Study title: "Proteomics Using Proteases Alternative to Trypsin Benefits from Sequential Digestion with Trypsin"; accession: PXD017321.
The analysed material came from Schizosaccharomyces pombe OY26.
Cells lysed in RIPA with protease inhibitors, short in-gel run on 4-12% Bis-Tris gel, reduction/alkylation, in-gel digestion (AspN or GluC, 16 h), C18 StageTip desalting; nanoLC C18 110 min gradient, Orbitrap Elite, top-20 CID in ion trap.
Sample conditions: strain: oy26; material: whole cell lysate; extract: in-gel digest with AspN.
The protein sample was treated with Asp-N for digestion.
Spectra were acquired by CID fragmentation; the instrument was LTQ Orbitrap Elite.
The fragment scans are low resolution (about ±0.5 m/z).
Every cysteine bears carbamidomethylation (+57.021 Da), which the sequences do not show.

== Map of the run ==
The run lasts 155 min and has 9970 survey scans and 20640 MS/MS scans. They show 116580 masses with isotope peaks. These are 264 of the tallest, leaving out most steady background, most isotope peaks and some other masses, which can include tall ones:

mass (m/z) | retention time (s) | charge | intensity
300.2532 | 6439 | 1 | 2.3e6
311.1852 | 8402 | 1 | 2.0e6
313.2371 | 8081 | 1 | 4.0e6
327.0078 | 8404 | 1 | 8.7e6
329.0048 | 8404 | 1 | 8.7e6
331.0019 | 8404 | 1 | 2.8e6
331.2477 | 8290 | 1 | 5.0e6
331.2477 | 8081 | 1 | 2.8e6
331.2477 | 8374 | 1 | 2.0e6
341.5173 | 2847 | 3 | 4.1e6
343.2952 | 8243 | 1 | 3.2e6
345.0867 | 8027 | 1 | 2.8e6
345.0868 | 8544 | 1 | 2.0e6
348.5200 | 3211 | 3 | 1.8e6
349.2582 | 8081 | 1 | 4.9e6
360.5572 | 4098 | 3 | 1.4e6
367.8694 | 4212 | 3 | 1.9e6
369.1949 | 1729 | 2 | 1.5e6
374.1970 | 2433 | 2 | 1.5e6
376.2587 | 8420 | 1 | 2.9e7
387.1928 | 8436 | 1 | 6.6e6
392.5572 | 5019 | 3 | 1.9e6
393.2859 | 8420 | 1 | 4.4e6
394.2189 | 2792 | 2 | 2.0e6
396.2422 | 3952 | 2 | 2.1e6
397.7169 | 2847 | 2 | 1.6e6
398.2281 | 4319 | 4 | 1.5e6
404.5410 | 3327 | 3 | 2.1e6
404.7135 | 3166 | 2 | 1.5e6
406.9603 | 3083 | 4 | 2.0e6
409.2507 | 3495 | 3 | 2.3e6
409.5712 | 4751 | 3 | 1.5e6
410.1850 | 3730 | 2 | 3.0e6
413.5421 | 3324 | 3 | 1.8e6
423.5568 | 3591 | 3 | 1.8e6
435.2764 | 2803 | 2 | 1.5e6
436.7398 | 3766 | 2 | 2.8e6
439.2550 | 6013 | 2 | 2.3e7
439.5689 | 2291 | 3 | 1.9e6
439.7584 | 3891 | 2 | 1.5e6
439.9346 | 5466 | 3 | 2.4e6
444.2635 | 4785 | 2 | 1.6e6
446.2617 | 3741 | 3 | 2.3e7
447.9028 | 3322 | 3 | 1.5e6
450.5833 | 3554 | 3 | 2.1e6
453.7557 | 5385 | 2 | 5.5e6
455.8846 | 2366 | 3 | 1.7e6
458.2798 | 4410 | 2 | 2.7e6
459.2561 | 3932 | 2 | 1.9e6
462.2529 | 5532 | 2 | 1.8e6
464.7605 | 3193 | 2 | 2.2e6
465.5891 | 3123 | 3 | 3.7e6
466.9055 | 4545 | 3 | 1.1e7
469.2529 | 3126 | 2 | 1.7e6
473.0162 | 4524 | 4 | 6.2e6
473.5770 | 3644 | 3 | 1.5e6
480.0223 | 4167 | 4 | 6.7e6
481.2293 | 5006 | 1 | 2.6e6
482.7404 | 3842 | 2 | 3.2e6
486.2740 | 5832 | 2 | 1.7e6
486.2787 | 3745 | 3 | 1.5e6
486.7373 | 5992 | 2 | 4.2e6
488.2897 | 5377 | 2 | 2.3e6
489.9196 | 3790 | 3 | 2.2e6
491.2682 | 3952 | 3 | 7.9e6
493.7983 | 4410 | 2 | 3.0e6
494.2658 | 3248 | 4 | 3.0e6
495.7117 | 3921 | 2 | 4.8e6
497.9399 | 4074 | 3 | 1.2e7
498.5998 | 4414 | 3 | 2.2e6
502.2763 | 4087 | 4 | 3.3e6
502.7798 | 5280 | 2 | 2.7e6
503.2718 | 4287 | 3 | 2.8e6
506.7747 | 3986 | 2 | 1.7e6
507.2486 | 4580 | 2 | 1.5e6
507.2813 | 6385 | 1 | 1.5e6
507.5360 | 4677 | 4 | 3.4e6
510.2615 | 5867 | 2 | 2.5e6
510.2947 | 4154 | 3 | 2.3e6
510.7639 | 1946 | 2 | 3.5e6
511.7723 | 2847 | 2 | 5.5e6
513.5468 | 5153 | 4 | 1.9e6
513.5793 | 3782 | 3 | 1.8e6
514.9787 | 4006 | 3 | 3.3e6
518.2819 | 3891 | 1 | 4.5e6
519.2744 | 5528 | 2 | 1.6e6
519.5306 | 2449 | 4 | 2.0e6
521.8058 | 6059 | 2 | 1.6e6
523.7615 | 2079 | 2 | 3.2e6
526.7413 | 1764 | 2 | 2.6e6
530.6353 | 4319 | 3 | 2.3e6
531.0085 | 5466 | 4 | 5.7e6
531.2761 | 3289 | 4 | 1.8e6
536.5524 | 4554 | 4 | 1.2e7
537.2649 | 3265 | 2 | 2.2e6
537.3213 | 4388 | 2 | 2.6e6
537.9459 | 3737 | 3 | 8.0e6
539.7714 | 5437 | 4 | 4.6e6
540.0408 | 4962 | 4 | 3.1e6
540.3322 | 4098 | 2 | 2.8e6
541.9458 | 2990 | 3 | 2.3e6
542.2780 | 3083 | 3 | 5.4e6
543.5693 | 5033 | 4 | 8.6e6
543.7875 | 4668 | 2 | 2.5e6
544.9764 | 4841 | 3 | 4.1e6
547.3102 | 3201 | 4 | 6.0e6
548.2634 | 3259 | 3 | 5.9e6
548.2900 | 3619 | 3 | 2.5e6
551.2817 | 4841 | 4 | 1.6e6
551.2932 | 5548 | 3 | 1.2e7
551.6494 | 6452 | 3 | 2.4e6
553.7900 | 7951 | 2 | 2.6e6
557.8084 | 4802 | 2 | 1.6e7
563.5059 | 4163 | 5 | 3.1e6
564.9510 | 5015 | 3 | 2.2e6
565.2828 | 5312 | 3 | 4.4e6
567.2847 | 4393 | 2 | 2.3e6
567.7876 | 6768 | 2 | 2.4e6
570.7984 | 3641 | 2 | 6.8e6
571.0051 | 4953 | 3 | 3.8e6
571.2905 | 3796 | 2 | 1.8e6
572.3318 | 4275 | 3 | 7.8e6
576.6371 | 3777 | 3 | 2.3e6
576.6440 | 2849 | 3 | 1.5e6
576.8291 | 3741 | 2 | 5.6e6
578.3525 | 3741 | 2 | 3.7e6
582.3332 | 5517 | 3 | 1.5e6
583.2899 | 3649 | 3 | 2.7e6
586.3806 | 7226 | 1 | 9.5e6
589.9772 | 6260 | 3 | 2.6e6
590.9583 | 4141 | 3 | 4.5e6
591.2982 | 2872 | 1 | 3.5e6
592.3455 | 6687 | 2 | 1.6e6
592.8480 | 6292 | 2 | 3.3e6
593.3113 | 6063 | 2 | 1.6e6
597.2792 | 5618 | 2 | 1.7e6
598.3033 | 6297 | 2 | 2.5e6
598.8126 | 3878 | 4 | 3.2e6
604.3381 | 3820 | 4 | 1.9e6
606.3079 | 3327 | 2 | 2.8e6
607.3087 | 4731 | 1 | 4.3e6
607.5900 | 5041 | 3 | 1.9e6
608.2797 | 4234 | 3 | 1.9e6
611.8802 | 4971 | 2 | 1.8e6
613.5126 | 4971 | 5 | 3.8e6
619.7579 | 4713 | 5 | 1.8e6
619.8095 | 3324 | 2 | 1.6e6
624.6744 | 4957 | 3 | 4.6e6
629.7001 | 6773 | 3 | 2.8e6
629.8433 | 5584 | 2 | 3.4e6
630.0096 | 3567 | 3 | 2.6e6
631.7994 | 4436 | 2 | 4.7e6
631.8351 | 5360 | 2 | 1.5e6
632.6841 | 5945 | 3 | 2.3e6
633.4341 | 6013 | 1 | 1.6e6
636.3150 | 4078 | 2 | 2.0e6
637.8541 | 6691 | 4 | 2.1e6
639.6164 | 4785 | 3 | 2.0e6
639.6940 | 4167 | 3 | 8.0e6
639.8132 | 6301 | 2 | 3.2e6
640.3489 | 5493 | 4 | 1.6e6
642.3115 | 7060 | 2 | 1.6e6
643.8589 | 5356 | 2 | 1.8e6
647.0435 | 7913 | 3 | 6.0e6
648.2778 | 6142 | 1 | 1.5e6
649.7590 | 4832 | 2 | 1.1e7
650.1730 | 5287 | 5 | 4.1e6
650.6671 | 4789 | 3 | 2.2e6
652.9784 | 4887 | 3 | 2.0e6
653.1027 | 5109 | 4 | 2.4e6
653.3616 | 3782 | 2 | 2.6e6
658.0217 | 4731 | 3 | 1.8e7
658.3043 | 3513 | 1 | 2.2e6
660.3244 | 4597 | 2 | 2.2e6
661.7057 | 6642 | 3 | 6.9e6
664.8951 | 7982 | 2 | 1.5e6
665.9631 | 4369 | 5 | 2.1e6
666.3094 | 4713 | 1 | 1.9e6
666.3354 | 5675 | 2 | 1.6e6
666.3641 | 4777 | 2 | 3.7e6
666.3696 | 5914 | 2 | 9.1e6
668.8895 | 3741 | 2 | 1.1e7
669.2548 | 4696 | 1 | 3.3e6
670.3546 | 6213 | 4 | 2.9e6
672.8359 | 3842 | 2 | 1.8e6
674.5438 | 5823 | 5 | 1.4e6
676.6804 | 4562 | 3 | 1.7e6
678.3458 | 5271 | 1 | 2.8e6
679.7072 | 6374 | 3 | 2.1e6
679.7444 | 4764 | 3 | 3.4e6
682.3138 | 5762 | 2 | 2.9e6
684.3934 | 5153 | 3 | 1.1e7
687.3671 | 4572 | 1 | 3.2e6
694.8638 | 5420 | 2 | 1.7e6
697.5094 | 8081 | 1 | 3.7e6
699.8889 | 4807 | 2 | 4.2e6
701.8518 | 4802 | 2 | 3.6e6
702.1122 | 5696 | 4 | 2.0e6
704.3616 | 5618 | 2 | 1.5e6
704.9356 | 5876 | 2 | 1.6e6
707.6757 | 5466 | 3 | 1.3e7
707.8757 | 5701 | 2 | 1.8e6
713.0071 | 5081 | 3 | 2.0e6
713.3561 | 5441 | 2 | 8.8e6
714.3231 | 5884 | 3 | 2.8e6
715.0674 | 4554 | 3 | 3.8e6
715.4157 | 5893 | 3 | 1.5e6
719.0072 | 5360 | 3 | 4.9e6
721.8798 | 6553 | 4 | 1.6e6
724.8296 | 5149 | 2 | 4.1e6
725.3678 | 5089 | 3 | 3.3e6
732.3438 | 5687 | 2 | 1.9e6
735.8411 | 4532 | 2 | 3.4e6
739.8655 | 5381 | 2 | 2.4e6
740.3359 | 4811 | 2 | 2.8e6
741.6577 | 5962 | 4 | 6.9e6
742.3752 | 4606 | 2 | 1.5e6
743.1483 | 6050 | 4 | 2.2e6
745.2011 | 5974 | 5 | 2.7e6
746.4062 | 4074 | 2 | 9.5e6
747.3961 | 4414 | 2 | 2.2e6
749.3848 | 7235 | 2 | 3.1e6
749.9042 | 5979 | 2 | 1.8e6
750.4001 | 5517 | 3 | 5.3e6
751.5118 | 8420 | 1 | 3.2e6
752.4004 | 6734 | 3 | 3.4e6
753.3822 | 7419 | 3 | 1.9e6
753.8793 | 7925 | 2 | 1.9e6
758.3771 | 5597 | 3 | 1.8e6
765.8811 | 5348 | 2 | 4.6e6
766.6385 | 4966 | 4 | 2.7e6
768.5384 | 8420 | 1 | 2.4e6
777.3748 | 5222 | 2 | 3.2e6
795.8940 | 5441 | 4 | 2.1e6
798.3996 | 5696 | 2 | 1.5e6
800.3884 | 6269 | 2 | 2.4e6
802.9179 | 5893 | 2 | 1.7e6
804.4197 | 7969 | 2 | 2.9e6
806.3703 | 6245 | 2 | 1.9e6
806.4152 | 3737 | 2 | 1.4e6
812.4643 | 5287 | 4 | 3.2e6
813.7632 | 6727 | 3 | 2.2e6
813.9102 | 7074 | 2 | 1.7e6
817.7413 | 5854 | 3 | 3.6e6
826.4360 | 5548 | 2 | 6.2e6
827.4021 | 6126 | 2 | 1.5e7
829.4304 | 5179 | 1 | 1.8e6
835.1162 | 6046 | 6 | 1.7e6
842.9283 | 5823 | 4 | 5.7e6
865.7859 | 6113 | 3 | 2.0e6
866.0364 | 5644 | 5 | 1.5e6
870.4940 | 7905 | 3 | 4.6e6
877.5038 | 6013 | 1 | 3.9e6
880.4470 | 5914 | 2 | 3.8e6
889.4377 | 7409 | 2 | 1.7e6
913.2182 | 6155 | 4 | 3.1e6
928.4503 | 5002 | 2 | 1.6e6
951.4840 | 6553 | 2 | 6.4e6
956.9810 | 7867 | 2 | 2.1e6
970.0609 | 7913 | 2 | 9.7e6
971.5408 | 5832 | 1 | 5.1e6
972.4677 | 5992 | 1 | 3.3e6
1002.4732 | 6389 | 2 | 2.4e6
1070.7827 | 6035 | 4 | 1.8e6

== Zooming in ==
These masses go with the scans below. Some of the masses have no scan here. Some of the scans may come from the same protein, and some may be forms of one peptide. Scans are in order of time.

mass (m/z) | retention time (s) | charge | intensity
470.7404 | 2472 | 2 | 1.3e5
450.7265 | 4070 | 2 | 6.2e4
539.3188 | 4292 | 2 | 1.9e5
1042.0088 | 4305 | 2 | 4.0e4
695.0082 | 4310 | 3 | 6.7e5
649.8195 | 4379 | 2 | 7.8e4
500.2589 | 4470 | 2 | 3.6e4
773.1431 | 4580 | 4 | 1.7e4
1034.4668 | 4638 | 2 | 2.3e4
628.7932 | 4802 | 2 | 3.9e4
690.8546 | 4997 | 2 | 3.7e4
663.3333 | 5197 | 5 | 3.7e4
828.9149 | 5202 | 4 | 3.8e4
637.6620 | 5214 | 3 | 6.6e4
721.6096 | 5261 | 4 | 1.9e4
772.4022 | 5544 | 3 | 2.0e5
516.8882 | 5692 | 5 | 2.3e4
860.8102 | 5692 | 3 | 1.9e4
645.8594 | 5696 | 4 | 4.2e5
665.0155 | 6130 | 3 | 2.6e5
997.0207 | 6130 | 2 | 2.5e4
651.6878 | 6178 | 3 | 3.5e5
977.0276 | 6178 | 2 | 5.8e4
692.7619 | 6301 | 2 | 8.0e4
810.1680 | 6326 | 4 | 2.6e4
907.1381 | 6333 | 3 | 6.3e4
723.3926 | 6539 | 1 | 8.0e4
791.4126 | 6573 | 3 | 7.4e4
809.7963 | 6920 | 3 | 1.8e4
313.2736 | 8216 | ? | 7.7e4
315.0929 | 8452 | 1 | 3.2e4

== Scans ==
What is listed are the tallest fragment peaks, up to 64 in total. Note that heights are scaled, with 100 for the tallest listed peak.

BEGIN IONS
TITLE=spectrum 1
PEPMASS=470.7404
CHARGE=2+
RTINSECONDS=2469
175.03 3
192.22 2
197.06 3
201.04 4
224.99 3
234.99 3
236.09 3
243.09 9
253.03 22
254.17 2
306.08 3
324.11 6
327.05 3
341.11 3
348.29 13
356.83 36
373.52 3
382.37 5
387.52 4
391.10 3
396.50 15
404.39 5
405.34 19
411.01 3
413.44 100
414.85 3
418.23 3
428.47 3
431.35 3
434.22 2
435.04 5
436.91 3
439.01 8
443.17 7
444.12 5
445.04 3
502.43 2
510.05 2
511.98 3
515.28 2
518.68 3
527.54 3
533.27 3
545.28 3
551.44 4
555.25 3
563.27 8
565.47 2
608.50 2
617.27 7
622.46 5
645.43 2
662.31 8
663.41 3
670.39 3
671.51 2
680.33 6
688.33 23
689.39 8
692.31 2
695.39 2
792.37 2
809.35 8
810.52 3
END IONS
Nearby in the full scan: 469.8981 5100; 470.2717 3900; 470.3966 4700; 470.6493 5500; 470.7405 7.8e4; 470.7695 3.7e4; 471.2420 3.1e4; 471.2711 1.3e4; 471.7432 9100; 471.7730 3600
Peptide: DHAKVEEL (confidence 99%)
Annotation:
224.99  a(2)
234.99  b(2)-H2O
243.09  y(2)-H2O
253.03  b(2)
306.08  b(3)-H2O
324.11  b(3)
405.34  b(7) 2+
413.44  y(7) 2+
434.22  b(4)-H2O
533.27  b(5)-H2O
617.27  y(5)
662.31  b(6)-H2O
663.41  b(6)-H2O 13C
670.39  y(6)-H2O
680.33  b(6)
688.33  y(6)
689.39  y(6) 13C
792.37  b(7)-NH3
809.35  b(7)
810.52  b(7) 13C

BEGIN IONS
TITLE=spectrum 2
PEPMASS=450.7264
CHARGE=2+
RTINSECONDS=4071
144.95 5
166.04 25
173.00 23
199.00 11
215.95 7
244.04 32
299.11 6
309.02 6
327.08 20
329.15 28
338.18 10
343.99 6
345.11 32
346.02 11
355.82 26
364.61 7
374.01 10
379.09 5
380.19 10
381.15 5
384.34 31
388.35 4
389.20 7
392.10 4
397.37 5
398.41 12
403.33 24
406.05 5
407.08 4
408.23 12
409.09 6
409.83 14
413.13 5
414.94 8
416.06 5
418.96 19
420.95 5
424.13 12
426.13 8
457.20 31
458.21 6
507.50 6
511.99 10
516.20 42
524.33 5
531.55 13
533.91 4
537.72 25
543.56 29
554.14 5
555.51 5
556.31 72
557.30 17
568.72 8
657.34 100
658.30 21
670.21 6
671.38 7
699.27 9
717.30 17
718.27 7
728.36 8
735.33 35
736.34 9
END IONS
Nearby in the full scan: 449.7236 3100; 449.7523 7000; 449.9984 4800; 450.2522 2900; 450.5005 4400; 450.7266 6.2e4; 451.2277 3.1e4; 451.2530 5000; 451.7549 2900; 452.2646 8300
Peptide: DGATVKYF (confidence 99%)
Annotation:
144.95  a(2)
166.04  y(1)
173.00  b(2)
244.04  b(3)
327.08  b(4)-H2O
329.15  y(2)
345.11  b(4)
426.13  b(5)-H2O
457.20  y(3)
458.21  y(3) 13C
556.31  y(4)
557.30  y(4) 13C
657.34  y(5)
658.30  y(5) 13C
717.30  b(7)-H2O
728.36  y(6)
735.33  b(7)
736.34  b(7) 13C

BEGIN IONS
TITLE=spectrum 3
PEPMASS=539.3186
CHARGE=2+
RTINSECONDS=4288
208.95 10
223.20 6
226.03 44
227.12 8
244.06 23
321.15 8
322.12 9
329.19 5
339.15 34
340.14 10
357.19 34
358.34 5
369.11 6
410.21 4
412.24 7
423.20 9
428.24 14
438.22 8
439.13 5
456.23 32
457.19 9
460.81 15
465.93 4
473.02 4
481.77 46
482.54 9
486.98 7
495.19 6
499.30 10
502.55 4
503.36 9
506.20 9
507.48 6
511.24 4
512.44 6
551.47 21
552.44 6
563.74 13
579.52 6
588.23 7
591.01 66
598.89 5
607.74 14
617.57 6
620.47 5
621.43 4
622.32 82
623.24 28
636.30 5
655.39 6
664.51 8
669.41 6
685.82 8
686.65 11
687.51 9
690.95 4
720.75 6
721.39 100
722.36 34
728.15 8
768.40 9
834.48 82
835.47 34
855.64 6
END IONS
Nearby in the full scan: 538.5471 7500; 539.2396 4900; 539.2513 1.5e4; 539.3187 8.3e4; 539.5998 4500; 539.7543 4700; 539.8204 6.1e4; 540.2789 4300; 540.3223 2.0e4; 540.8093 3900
Peptide: DKLVAKLSGF (confidence 99%)
Annotation:
223.20  y(2)
226.03  b(2)-H2O
244.06  b(2)
329.19  a(3)
339.15  b(3)-H2O
357.19  b(3)
358.34  b(3) 13C
423.20  y(4)
428.24  a(4)
438.22  b(4)-H2O
456.23  b(4)
457.19  b(4) 13C
481.77  y(9) 2+
499.30  a(5)
622.32  y(6)
623.24  y(6) 13C
655.39  b(6)
721.39  y(7)
722.36  y(7) 13C
768.40  b(7)
834.48  y(8)
835.47  y(8) 13C
855.64  b(8)

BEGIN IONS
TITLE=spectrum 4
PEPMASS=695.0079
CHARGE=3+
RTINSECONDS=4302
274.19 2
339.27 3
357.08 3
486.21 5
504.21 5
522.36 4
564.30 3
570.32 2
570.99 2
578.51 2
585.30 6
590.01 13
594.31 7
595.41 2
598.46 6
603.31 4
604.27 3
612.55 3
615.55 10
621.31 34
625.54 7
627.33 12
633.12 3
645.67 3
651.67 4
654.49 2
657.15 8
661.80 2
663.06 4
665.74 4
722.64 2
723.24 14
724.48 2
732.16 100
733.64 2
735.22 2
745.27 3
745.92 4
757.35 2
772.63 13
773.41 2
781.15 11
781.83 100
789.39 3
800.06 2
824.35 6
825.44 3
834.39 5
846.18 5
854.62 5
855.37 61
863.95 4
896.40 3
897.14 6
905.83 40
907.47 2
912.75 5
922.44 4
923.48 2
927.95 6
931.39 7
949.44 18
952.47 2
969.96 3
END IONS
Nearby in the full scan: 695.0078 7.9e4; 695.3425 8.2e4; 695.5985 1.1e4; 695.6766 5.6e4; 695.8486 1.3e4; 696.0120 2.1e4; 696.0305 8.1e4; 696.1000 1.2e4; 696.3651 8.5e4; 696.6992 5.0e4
Peptide: DASTFVGRAPEQTESFVNK (confidence 99%)
Annotation:
274.19  b(3)
504.21  b(5)-H2O
522.36  b(5)
590.01  y(10) 2+
594.31  y(5)
595.41  y(5) 13C
621.31  b(6)
627.33  y(17)-H2O 3+ or y(17)-NH3 3+
723.24  y(6)
732.16  y(13) 2+
772.63  y(14)-H2O 2+
781.83  y(14) 2+
824.35  y(7)
825.44  y(7) 13C
834.39  b(8)
855.37  y(15) 2+
905.83  y(16) 2+
949.44  y(17) 2+
952.47  y(8)

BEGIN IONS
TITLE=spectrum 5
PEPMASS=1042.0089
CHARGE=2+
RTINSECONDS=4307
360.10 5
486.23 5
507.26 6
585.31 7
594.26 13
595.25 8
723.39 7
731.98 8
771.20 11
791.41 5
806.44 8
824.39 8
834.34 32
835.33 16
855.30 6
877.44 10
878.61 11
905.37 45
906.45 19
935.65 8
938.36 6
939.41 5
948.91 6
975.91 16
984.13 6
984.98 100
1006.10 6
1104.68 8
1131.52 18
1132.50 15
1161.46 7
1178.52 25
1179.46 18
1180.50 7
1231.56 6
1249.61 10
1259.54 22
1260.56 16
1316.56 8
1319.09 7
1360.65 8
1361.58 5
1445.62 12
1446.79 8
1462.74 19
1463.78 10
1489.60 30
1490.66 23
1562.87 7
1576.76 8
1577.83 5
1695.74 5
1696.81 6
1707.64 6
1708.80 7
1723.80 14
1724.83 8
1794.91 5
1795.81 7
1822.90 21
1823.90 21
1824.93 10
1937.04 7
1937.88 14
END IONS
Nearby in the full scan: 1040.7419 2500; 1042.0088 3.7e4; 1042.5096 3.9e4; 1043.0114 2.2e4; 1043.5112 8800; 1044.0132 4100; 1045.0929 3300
The same neutral mass as scan 4, in a different charge state and at about the same time. The peaks in common include that scan's b(8), y(5), y(6), y(7) and y(13) 2+.
Peptide: DASTFVGRAPEQTESFVNK (confidence 99%)
Annotation:
360.10  y(3)
507.26  y(4)
594.26  y(5)
723.39  y(6)
731.98  y(13) 2+
824.39  y(7)
834.34  b(8)
835.33  b(8) 13C
877.44  a(9)
905.37  b(9)
906.45  b(9) 13C
948.91  y(17) 2+
984.98  y(18) 2+
1131.52  b(11)
1132.50  b(11) 13C
1161.46  y(10)-NH3
1178.52  y(10)
1179.46  y(10) 13C
1249.61  y(11)
1259.54  b(12)
1260.56  b(12) 13C
1360.65  b(13)
1361.58  b(13) 13C
1445.62  y(13)-NH3
1446.79  y(13)-NH3 13C
1462.74  y(13)
1463.78  y(13) 13C
1489.60  b(14)
1490.66  b(14) 13C
1576.76  b(15)
1577.83  b(15) 13C
1695.74  a(16)
1708.80  y(15)
1723.80  b(16)
1724.83  b(16) 13C
1794.91  a(17)
1822.90  b(17)
1823.90  b(17) 13C
1937.04  b(18)

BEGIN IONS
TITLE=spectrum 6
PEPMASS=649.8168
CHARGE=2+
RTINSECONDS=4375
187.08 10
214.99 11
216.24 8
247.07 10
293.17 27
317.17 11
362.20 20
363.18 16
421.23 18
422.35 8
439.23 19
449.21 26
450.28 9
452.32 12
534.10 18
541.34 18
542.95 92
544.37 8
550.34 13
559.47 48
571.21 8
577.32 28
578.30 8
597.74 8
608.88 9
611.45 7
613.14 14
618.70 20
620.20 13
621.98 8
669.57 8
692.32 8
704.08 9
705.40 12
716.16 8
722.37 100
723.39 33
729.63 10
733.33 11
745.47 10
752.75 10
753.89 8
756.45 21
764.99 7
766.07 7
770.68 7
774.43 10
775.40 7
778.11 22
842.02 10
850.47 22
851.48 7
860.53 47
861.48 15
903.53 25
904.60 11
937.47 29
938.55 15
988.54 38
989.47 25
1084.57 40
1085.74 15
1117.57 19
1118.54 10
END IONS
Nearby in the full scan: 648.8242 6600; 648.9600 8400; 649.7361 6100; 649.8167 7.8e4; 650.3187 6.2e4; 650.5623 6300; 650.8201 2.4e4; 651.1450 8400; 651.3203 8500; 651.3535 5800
Peptide: DVFSKPSVQEY (confidence 99%)
Annotation:
187.08  a(2)
214.99  b(2)
293.17  y(2)-H2O
362.20  b(3)
421.23  a(4) or y(3)-H2O
439.23  y(3)
449.21  b(4)
450.28  b(4) 13C
542.95  y(9) 2+
559.47  b(10) 2+
577.32  b(5)
578.30  b(5) 13C
722.37  y(6)
723.39  y(6) 13C
850.47  y(7)
851.48  y(7) 13C
860.53  b(8)
861.48  b(8) 13C
937.47  y(8)
938.55  y(8) 13C
988.54  b(9)
989.47  b(9) 13C
1084.57  y(9)
1085.74  y(9) 13C
1117.57  b(10)
1118.54  b(10) 13C

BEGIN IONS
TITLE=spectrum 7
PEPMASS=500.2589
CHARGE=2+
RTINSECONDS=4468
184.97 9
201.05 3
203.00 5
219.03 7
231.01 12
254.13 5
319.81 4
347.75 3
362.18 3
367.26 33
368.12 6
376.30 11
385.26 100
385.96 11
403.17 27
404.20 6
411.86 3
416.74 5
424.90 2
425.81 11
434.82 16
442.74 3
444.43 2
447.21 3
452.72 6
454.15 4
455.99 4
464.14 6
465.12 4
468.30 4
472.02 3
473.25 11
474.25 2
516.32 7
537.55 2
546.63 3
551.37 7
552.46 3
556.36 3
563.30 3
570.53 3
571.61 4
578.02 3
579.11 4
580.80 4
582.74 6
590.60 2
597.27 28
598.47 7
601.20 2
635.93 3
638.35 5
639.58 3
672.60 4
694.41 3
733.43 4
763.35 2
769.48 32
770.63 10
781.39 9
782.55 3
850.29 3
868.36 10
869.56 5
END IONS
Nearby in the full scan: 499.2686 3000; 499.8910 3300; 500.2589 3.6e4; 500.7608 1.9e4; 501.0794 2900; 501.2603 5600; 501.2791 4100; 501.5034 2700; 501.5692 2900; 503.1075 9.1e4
Peptide: DDPRLPSSL (confidence 99%)
Annotation:
201.05  y(2)-H2O
203.00  a(2)
219.03  y(2)
231.01  b(2)
376.30  y(7)-H2O 2+
385.26  y(7) 2+
403.17  y(4)
404.20  y(4) 13C
425.81  b(8)-H2O 2+
434.82  b(8) 2+
516.32  y(5)
597.27  b(5)
694.41  b(6)
763.35  b(7)-H2O
769.48  y(7)
770.63  y(7) 13C
781.39  b(7)
782.55  b(7) 13C
850.29  b(8)-H2O
868.36  b(8)
869.56  b(8) 13C

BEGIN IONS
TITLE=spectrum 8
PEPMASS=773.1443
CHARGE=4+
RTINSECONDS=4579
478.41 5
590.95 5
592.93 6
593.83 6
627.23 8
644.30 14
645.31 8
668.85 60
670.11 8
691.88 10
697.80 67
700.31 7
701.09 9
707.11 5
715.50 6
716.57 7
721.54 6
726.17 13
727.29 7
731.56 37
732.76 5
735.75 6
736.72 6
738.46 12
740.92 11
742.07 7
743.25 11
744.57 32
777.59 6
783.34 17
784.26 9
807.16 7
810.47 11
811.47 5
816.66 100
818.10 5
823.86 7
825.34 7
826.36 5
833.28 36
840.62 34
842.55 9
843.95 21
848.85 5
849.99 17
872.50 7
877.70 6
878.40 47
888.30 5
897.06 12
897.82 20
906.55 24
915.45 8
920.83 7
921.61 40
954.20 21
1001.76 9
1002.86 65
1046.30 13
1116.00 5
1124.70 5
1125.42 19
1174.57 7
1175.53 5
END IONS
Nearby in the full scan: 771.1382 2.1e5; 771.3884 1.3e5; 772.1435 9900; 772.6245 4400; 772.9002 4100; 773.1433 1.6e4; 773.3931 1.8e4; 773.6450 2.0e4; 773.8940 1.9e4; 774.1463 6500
Peptide: DDVENAVVGTSPLEYTSKPLAANRQRSTA (confidence 90%)
Annotation:
627.23  b(6)-NH3
644.30  b(6)
645.31  b(6) 13C
668.85  y(18) 3+
697.80  y(19) 3+
743.25  b(7)
783.34  y(22) 3+
825.34  b(8)-NH3
826.36  b(8)-NH3 13C
842.55  b(8)
897.06  y(16) 2+
1124.70  y(21) 2+

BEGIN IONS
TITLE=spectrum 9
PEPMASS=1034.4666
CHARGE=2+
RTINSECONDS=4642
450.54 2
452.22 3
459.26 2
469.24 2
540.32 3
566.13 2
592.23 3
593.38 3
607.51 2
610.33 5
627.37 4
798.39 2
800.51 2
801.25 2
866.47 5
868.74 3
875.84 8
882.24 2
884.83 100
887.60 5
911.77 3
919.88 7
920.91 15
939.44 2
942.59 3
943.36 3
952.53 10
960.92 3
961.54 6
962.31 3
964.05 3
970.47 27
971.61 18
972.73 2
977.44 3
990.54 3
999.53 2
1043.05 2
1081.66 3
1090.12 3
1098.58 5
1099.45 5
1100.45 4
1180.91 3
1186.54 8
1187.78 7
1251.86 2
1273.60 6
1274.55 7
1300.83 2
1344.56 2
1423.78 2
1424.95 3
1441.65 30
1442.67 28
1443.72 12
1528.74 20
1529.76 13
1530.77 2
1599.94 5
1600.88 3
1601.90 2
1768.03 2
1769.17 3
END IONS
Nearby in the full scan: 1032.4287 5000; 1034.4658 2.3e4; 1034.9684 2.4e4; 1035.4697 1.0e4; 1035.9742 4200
Peptide: DNAPAASPASSEPRTFSSFE (confidence 99%)
Annotation:
452.22  b(5)-NH3
540.32  b(6)
610.33  b(7)-NH3
627.37  b(7)
884.83  y(17) 2+
952.53  y(8)-H2O or b(11)-NH3
970.47  y(8)
971.61  y(8) 13C
1098.58  b(12)
1099.45  y(9)
1100.45  y(9) 13C
1186.54  y(10)
1273.60  y(11)
1344.56  y(12)
1423.78  y(13)-H2O
1441.65  y(13)
1442.67  y(13) 13C
1528.74  y(14)
1529.76  y(14) 13C

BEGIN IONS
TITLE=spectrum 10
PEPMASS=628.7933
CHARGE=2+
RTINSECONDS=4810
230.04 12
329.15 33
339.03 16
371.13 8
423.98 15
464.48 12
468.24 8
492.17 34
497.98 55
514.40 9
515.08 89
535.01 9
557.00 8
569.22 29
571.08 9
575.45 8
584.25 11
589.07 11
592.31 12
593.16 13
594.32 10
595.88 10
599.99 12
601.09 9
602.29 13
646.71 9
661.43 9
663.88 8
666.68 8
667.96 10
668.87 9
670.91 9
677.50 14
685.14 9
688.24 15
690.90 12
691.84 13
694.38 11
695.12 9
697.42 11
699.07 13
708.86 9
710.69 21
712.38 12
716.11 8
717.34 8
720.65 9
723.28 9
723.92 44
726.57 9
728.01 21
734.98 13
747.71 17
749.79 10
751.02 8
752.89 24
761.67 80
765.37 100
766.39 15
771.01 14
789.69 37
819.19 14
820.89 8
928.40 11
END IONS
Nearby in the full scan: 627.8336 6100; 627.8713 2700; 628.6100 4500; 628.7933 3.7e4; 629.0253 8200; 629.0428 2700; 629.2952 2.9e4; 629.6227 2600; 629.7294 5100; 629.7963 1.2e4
Peptide: DNVYPVTGQTY (confidence 99%)
Annotation:
230.04  b(2)
329.15  b(3)
468.24  y(4)
492.17  b(4)
569.22  y(5)
688.24  b(6)
765.37  y(7)
766.39  y(7) 13C
928.40  y(8)

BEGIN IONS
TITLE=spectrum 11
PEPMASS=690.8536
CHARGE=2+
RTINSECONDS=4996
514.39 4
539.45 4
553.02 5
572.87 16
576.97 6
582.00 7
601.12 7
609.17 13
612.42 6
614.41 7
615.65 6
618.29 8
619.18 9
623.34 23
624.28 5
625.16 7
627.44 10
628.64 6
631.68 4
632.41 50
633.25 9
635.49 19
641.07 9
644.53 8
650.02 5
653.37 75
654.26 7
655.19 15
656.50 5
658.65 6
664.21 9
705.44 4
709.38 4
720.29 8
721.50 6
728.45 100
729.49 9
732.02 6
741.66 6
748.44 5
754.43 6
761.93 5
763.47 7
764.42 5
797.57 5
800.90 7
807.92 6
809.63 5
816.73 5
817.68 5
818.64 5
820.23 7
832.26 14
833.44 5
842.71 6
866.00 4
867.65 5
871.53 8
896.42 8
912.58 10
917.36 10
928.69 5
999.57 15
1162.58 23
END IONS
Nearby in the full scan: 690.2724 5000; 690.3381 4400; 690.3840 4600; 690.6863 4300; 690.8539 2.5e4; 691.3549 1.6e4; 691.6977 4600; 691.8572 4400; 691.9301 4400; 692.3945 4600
Peptide: DLERLTPSSYTV (confidence 99%)
Annotation:
514.39  b(4)
627.44  b(5)
632.41  b(11) 2+
653.37  y(6)
654.26  y(6) 13C
728.45  b(6)
729.49  b(6) 13C
754.43  y(7)
912.58  b(8)
999.57  b(9)
1162.58  b(10)

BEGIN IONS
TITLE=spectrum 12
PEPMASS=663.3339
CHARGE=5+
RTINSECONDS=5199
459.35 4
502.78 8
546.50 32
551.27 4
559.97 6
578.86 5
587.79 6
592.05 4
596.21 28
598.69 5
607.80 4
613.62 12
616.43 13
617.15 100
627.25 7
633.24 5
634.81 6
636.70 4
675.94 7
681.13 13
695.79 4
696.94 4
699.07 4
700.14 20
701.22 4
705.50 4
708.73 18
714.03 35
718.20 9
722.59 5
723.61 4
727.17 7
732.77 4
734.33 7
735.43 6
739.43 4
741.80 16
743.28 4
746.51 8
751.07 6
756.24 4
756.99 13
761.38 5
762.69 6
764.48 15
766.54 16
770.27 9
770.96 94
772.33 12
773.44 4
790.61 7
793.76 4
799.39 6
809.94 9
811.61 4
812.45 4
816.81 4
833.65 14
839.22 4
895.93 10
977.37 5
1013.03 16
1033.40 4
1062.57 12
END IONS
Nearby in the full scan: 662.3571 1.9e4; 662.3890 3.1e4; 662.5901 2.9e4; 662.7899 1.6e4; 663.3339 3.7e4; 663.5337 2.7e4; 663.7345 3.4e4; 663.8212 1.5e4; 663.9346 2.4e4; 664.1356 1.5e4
Peptide: DSKVDSALETQFAAGRLYAVVSSRPGQSGRC (confidence 90%)
Annotation:
502.78  y(9) 2+
546.50  y(15) 3+ or y(10) 2+
681.13  y(13) 2+
708.73  b(20) 3+
714.03  y(20) 3+
743.28  y(7)-H2O
761.38  y(7)
809.94  y(15)-H2O 2+
895.93  b(17) 2+

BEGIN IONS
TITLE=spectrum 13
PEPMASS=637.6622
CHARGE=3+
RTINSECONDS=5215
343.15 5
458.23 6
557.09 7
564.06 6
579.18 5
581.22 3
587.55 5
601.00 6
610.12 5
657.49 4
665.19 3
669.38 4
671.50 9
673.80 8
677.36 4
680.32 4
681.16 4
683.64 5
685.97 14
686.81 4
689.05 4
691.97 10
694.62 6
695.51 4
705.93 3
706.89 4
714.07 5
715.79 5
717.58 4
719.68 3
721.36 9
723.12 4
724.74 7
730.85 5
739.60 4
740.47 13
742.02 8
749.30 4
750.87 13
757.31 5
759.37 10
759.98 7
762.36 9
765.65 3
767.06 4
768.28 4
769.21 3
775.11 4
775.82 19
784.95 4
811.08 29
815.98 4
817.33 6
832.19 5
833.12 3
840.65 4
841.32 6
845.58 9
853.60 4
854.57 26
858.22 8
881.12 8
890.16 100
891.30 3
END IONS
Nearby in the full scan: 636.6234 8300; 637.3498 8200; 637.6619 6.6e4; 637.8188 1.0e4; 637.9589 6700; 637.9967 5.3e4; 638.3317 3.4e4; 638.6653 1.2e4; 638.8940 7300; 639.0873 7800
Peptide: DDYFTILRGRQLAASAN (confidence 99%)
Annotation:
685.97  y(13) 2+
759.37  y(14) 2+
775.82  b(13) 2+
811.08  b(14) 2+
845.58  b(15)-H2O 2+
854.57  b(15) 2+
890.16  b(16) 2+

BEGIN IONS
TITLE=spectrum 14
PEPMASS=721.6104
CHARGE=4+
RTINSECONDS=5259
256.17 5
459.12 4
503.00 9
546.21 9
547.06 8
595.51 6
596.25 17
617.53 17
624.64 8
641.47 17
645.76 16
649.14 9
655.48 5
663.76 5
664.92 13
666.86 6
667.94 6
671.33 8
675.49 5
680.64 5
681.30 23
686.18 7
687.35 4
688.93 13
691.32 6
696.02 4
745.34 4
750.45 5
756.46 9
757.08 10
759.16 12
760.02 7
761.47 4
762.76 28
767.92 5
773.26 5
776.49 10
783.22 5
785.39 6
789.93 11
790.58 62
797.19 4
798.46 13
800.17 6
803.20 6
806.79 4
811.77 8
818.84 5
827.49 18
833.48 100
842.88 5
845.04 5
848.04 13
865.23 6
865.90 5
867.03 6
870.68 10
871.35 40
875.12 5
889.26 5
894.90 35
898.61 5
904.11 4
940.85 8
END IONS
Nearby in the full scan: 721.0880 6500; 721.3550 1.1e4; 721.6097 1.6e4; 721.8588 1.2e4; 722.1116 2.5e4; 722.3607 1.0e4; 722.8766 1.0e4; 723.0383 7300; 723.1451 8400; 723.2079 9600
Peptide: DSALETQFAAGRLYAVVSSRPGQSGRC (confidence 99%)
Annotation:
256.17  b(3)-H2O
617.53  y(17) 3+ or b(6)
664.92  y(19) 3+
681.30  y(13) 2+ or b(13) 2+
745.34  b(7)
756.46  y(21) 3+
761.47  y(7)
762.76  y(14) 2+ or b(14) 2+
833.48  y(23) 3+
894.90  y(25) 3+
940.85  b(18) 2+

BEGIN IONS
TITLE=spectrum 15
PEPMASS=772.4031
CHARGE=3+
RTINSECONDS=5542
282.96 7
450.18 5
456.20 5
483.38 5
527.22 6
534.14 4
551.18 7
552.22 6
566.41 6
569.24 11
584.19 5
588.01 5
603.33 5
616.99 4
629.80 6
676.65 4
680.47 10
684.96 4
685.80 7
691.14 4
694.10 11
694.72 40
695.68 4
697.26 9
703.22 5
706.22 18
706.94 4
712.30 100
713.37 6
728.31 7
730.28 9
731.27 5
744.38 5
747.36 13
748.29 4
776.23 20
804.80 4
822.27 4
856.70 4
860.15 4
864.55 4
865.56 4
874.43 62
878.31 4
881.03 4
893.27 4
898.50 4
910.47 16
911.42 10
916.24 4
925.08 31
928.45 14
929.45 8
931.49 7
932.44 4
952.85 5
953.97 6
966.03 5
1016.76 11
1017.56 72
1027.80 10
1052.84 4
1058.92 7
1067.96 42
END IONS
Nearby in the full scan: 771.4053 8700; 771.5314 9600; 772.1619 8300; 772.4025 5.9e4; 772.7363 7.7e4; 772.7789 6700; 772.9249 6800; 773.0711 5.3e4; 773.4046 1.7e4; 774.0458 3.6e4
Peptide: DKLVAKLSGFDNVYPVTGQTY (confidence 99%)
Annotation:
450.18  y(4)-H2O
456.20  b(4)
527.22  b(5)
569.24  y(5)
588.01  b(11) 2+
694.72  b(13) 2+
712.30  b(20) 3+
747.36  y(7)-H2O
748.29  y(7)-H2O 13C
776.23  b(14) 2+
874.43  b(16) 2+
910.47  y(8)-H2O
911.42  y(8)-H2O 13C
928.45  y(8)
929.45  y(8) 13C
1027.80  y(19)-H2O 2+ or y(9)
1067.96  b(20) 2+

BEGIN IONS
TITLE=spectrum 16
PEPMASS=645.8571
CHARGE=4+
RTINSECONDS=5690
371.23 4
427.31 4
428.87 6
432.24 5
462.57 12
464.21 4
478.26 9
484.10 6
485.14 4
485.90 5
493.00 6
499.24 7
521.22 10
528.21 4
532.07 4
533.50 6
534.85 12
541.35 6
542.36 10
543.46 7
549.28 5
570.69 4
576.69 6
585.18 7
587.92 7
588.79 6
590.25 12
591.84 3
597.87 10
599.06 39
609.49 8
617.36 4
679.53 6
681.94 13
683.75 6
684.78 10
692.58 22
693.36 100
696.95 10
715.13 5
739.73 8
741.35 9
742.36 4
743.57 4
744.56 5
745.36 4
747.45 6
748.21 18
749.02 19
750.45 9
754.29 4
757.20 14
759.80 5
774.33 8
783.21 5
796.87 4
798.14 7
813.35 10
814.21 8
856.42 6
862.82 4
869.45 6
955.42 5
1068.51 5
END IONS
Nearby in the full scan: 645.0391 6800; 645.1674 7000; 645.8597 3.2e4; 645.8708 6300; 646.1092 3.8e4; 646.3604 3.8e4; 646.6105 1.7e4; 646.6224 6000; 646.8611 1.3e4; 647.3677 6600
Peptide: DRKIDIDVLQPLASFGATAHKIAT (confidence 99%)
Annotation:
432.24  y(4)
462.57  y(14) 3+
478.26  b(8) 2+
534.85  b(9) 2+
587.92  y(12) 2+
599.06  b(10) 2+
693.36  y(14) 2+
741.35  y(7) or b(6)
757.20  y(15) 2+
774.33  b(14)-H2O 2+ or b(14)-NH3 2+
813.35  y(16) 2+
869.45  y(9)
955.42  b(8)
1068.51  b(9)

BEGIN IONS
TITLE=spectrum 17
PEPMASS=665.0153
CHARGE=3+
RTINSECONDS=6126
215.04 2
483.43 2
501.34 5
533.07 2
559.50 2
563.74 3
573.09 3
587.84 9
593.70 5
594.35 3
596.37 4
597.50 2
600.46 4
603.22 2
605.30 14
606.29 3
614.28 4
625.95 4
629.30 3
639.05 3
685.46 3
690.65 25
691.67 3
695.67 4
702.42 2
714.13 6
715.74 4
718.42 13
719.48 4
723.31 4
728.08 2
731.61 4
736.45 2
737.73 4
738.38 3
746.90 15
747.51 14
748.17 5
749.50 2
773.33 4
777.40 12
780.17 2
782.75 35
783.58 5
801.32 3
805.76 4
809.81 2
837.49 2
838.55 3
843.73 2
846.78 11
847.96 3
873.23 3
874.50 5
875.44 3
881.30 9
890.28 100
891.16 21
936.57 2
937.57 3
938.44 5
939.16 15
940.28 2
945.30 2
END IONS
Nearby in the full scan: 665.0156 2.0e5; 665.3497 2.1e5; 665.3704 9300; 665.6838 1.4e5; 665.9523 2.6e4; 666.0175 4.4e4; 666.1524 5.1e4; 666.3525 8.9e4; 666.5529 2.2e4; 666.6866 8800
Peptide: DVSQALAPFKSMITEEKV (confidence 99%)
Annotation:
215.04  b(2)
501.34  b(5)
587.84  y(16)-H2O 3+
596.37  b(6)-H2O
605.30  y(5)
614.28  b(6)
685.46  b(7)
690.65  y(12) 2+
718.42  y(6)
719.48  y(6) 13C
746.90  y(13) 2+
782.75  y(14) 2+
846.78  y(15) 2+
881.30  y(16)-H2O 2+
890.28  y(16) 2+
936.57  y(8)

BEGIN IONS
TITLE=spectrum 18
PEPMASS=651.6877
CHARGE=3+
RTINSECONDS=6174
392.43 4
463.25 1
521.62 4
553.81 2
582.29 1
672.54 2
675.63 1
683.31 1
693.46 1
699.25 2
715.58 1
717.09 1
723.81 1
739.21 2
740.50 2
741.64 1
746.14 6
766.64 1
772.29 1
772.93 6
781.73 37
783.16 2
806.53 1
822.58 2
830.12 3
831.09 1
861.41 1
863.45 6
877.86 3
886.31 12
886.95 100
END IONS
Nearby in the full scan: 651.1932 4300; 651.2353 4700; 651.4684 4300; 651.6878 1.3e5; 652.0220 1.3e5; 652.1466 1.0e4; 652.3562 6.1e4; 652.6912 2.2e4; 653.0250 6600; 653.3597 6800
Peptide: DLIERIKNTPYFAPIY (confidence 99%)
Annotation:
392.43  y(3)
553.81  b(14) 3+
672.54  b(11) 2+
740.50  b(6)
741.64  b(6) 13C
746.14  b(12) 2+
781.73  b(13) 2+
830.12  b(14) 2+
886.95  b(15) 2+

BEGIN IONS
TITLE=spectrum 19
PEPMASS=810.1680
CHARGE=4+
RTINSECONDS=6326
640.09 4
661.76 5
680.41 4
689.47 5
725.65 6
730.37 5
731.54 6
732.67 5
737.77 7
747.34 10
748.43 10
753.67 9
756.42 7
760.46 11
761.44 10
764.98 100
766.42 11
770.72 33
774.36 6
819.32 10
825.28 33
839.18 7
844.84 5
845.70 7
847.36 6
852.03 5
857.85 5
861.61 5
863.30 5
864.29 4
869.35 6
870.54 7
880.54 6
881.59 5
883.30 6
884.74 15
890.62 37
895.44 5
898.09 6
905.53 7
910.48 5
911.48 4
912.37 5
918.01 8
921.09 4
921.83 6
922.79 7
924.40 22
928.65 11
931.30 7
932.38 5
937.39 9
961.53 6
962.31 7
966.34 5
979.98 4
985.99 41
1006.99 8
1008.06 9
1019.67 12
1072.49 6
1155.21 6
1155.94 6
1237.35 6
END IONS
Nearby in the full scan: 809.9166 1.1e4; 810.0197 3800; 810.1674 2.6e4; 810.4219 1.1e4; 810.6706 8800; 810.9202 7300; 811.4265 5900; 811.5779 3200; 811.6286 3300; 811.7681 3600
Peptide: DHAKVEELDKLVAKLSGFDNVYPVTGQTY via the M+1 peak (confidence 90%)
Annotation:
680.41  b(6)
747.34  y(7)-H2O
770.72  b(21) 3+
928.65  y(8)
985.99  b(27) 3+

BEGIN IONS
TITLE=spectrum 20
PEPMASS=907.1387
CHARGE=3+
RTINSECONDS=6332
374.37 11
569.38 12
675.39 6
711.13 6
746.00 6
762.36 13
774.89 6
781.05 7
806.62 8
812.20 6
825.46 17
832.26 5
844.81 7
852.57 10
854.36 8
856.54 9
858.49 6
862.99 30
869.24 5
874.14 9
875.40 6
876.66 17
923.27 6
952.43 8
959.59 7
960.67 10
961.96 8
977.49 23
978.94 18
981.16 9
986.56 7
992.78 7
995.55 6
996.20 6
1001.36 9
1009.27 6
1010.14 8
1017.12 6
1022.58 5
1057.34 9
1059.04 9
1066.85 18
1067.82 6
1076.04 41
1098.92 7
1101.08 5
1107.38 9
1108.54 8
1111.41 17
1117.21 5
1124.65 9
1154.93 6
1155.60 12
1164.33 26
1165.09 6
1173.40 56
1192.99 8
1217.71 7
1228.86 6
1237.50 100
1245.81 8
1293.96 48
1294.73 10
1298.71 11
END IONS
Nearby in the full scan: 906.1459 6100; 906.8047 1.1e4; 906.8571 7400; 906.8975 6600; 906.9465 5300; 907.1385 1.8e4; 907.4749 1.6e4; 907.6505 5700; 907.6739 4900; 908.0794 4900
Peptide: unassigned

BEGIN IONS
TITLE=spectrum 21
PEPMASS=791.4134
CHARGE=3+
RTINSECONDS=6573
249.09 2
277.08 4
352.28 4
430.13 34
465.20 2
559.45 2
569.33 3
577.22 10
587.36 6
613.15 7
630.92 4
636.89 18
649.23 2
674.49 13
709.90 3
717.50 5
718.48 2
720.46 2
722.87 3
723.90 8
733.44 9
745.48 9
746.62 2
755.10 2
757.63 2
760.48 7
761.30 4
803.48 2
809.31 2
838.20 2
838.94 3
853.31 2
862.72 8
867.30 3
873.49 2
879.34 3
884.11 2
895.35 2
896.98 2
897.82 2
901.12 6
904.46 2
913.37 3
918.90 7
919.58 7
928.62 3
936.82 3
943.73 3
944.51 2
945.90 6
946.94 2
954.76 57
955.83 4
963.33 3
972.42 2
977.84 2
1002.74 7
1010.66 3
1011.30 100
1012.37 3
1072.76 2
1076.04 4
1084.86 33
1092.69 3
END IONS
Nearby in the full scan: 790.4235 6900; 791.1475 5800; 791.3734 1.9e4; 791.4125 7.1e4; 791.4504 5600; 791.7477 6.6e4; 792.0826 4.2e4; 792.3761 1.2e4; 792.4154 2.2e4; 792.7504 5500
Peptide: DIGFRGVKGTTGTQASFLALFEG (confidence 90%)
Annotation:
352.28  y(3)
636.89  b(13)-H2O 2+ or b(19) 3+
674.49  b(20) 3+
745.48  b(7) or b(15) 2+
862.72  b(17) 2+
873.49  b(8)
954.76  b(19) 2+ or y(9)
1011.30  b(20) 2+
1084.86  b(21) 2+

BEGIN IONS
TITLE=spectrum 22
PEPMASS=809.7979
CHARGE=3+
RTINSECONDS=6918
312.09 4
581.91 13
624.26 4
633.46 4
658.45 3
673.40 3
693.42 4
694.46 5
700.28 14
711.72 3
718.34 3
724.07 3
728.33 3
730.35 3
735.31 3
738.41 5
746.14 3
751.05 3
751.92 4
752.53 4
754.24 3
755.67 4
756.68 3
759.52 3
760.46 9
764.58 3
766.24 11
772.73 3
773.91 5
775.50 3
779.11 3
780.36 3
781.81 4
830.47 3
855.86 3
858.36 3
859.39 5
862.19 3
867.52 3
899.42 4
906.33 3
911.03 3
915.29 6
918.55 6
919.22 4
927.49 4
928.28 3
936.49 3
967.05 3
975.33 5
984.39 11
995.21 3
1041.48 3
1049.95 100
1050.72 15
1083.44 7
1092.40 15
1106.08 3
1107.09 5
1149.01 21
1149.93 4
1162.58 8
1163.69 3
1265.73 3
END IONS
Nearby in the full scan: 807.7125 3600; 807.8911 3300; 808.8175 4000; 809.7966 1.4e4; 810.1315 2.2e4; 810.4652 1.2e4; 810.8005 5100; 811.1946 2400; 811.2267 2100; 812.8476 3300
Peptide: DTIPTAIVVKNIPFSLEKDTLL (confidence 99%)
Annotation:
581.91  y(10) 2+
633.46  b(12) 2+
700.28  y(19) 3+ or y(6)-H2O
718.34  y(6)
755.67  b(14) 2+
759.52  y(13) 2+
760.46  b(21)-H2O 3+ or b(21)-NH3 3+
766.24  b(21) 3+
918.55  y(8)
984.39  b(18) 2+
1049.95  y(19) 2+
1092.40  b(20) 2+
1149.01  b(21) 2+
1162.58  y(10)
1163.69  y(10) 13C
1265.73  b(12)

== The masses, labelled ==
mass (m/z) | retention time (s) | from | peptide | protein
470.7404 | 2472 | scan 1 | DHAKVEEL | ade8
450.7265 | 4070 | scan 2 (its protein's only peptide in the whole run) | DGATVKYF | thr1 (rests on one peptide)
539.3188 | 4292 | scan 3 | DKLVAKLSGF | ade8
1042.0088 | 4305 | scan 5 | DASTFVGRAPEQTESFVNK | ade8
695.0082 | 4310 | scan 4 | DASTFVGRAPEQTESFVNK | ade8
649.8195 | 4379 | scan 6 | DVFSKPSVQEY | gmh3
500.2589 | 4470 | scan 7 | DDPRLPSSL | pub1
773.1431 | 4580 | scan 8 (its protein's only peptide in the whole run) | DDVENAVVGTSPLEYTSKPLAANRQRSTA | SPBC18E5.07 (rests on one peptide)
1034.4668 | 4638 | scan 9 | DNAPAASPASSEPRTFSSFE | pub1
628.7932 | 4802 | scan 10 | DNVYPVTGQTY | ade8
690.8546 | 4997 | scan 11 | DLERLTPSSYTV | gmh3
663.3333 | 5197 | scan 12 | DSKVDSALETQFAAGRLYAVVSSRPGQSGRC | rps801 (or a close relative)
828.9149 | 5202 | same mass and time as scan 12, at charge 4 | DSKVDSALETQFAAGRLYAVVSSRPGQSGRC | rps801 (or a close relative)
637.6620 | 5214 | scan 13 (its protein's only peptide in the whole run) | DDYFTILRGRQLAASAN | erg2 (rests on one peptide)
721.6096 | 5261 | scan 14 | DSALETQFAAGRLYAVVSSRPGQSGRC | rps801 (or a close relative)
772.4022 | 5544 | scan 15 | DKLVAKLSGFDNVYPVTGQTY | ade8
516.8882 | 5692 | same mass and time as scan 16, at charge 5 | DRKIDIDVLQPLASFGATAHKIAT | ade8
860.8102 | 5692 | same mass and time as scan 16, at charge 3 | DRKIDIDVLQPLASFGATAHKIAT | ade8
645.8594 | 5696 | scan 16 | DRKIDIDVLQPLASFGATAHKIAT | ade8
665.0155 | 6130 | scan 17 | DVSQALAPFKSMITEEKV | ade8
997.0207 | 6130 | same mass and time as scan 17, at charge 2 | DVSQALAPFKSMITEEKV | ade8
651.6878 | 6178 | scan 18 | DLIERIKNTPYFAPIY | ade8
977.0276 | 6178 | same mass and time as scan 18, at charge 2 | DLIERIKNTPYFAPIY | ade8
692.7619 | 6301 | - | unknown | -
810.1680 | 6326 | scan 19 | DHAKVEELDKLVAKLSGFDNVYPVTGQTY via the M+1 peak | ade8
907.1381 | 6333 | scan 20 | unknown | -
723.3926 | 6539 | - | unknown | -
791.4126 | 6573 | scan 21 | DIGFRGVKGTTGTQASFLALFEG | ade8
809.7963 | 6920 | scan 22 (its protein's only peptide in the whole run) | DTIPTAIVVKNIPFSLEKDTLL | cip1 (rests on one peptide)
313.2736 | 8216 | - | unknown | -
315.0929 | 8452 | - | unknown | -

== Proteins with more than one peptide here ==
- Scans 1, 3, 4, 5, 10, 15, 16, 17, 18, 19 and 21: 10 peptides of Adenylosuccinate lyase (ade8, O60105). These scans cover residues 189-264, 419-434 and 442-478 of its 482 residues.
- Scans 6 and 11: 2 peptides of Alpha-1,2-galactosyltransferase gmh3 (gmh3, Q10359). These scans cover residues 44-54 and 202-213 of its 332 residues.
- Scans 7 and 9: 2 peptides of E3 ubiquitin-protein ligase pub1 (pub1, Q92462). These scans cover residues 182-201 and 374-382 of its 767 residues.
- Scans 12 and 14: 2 peptides of Small ribosomal subunit protein eS8A (rps801, O14049). These scans cover residues 149-179 of its 200 residues. Each could also come from a close relative.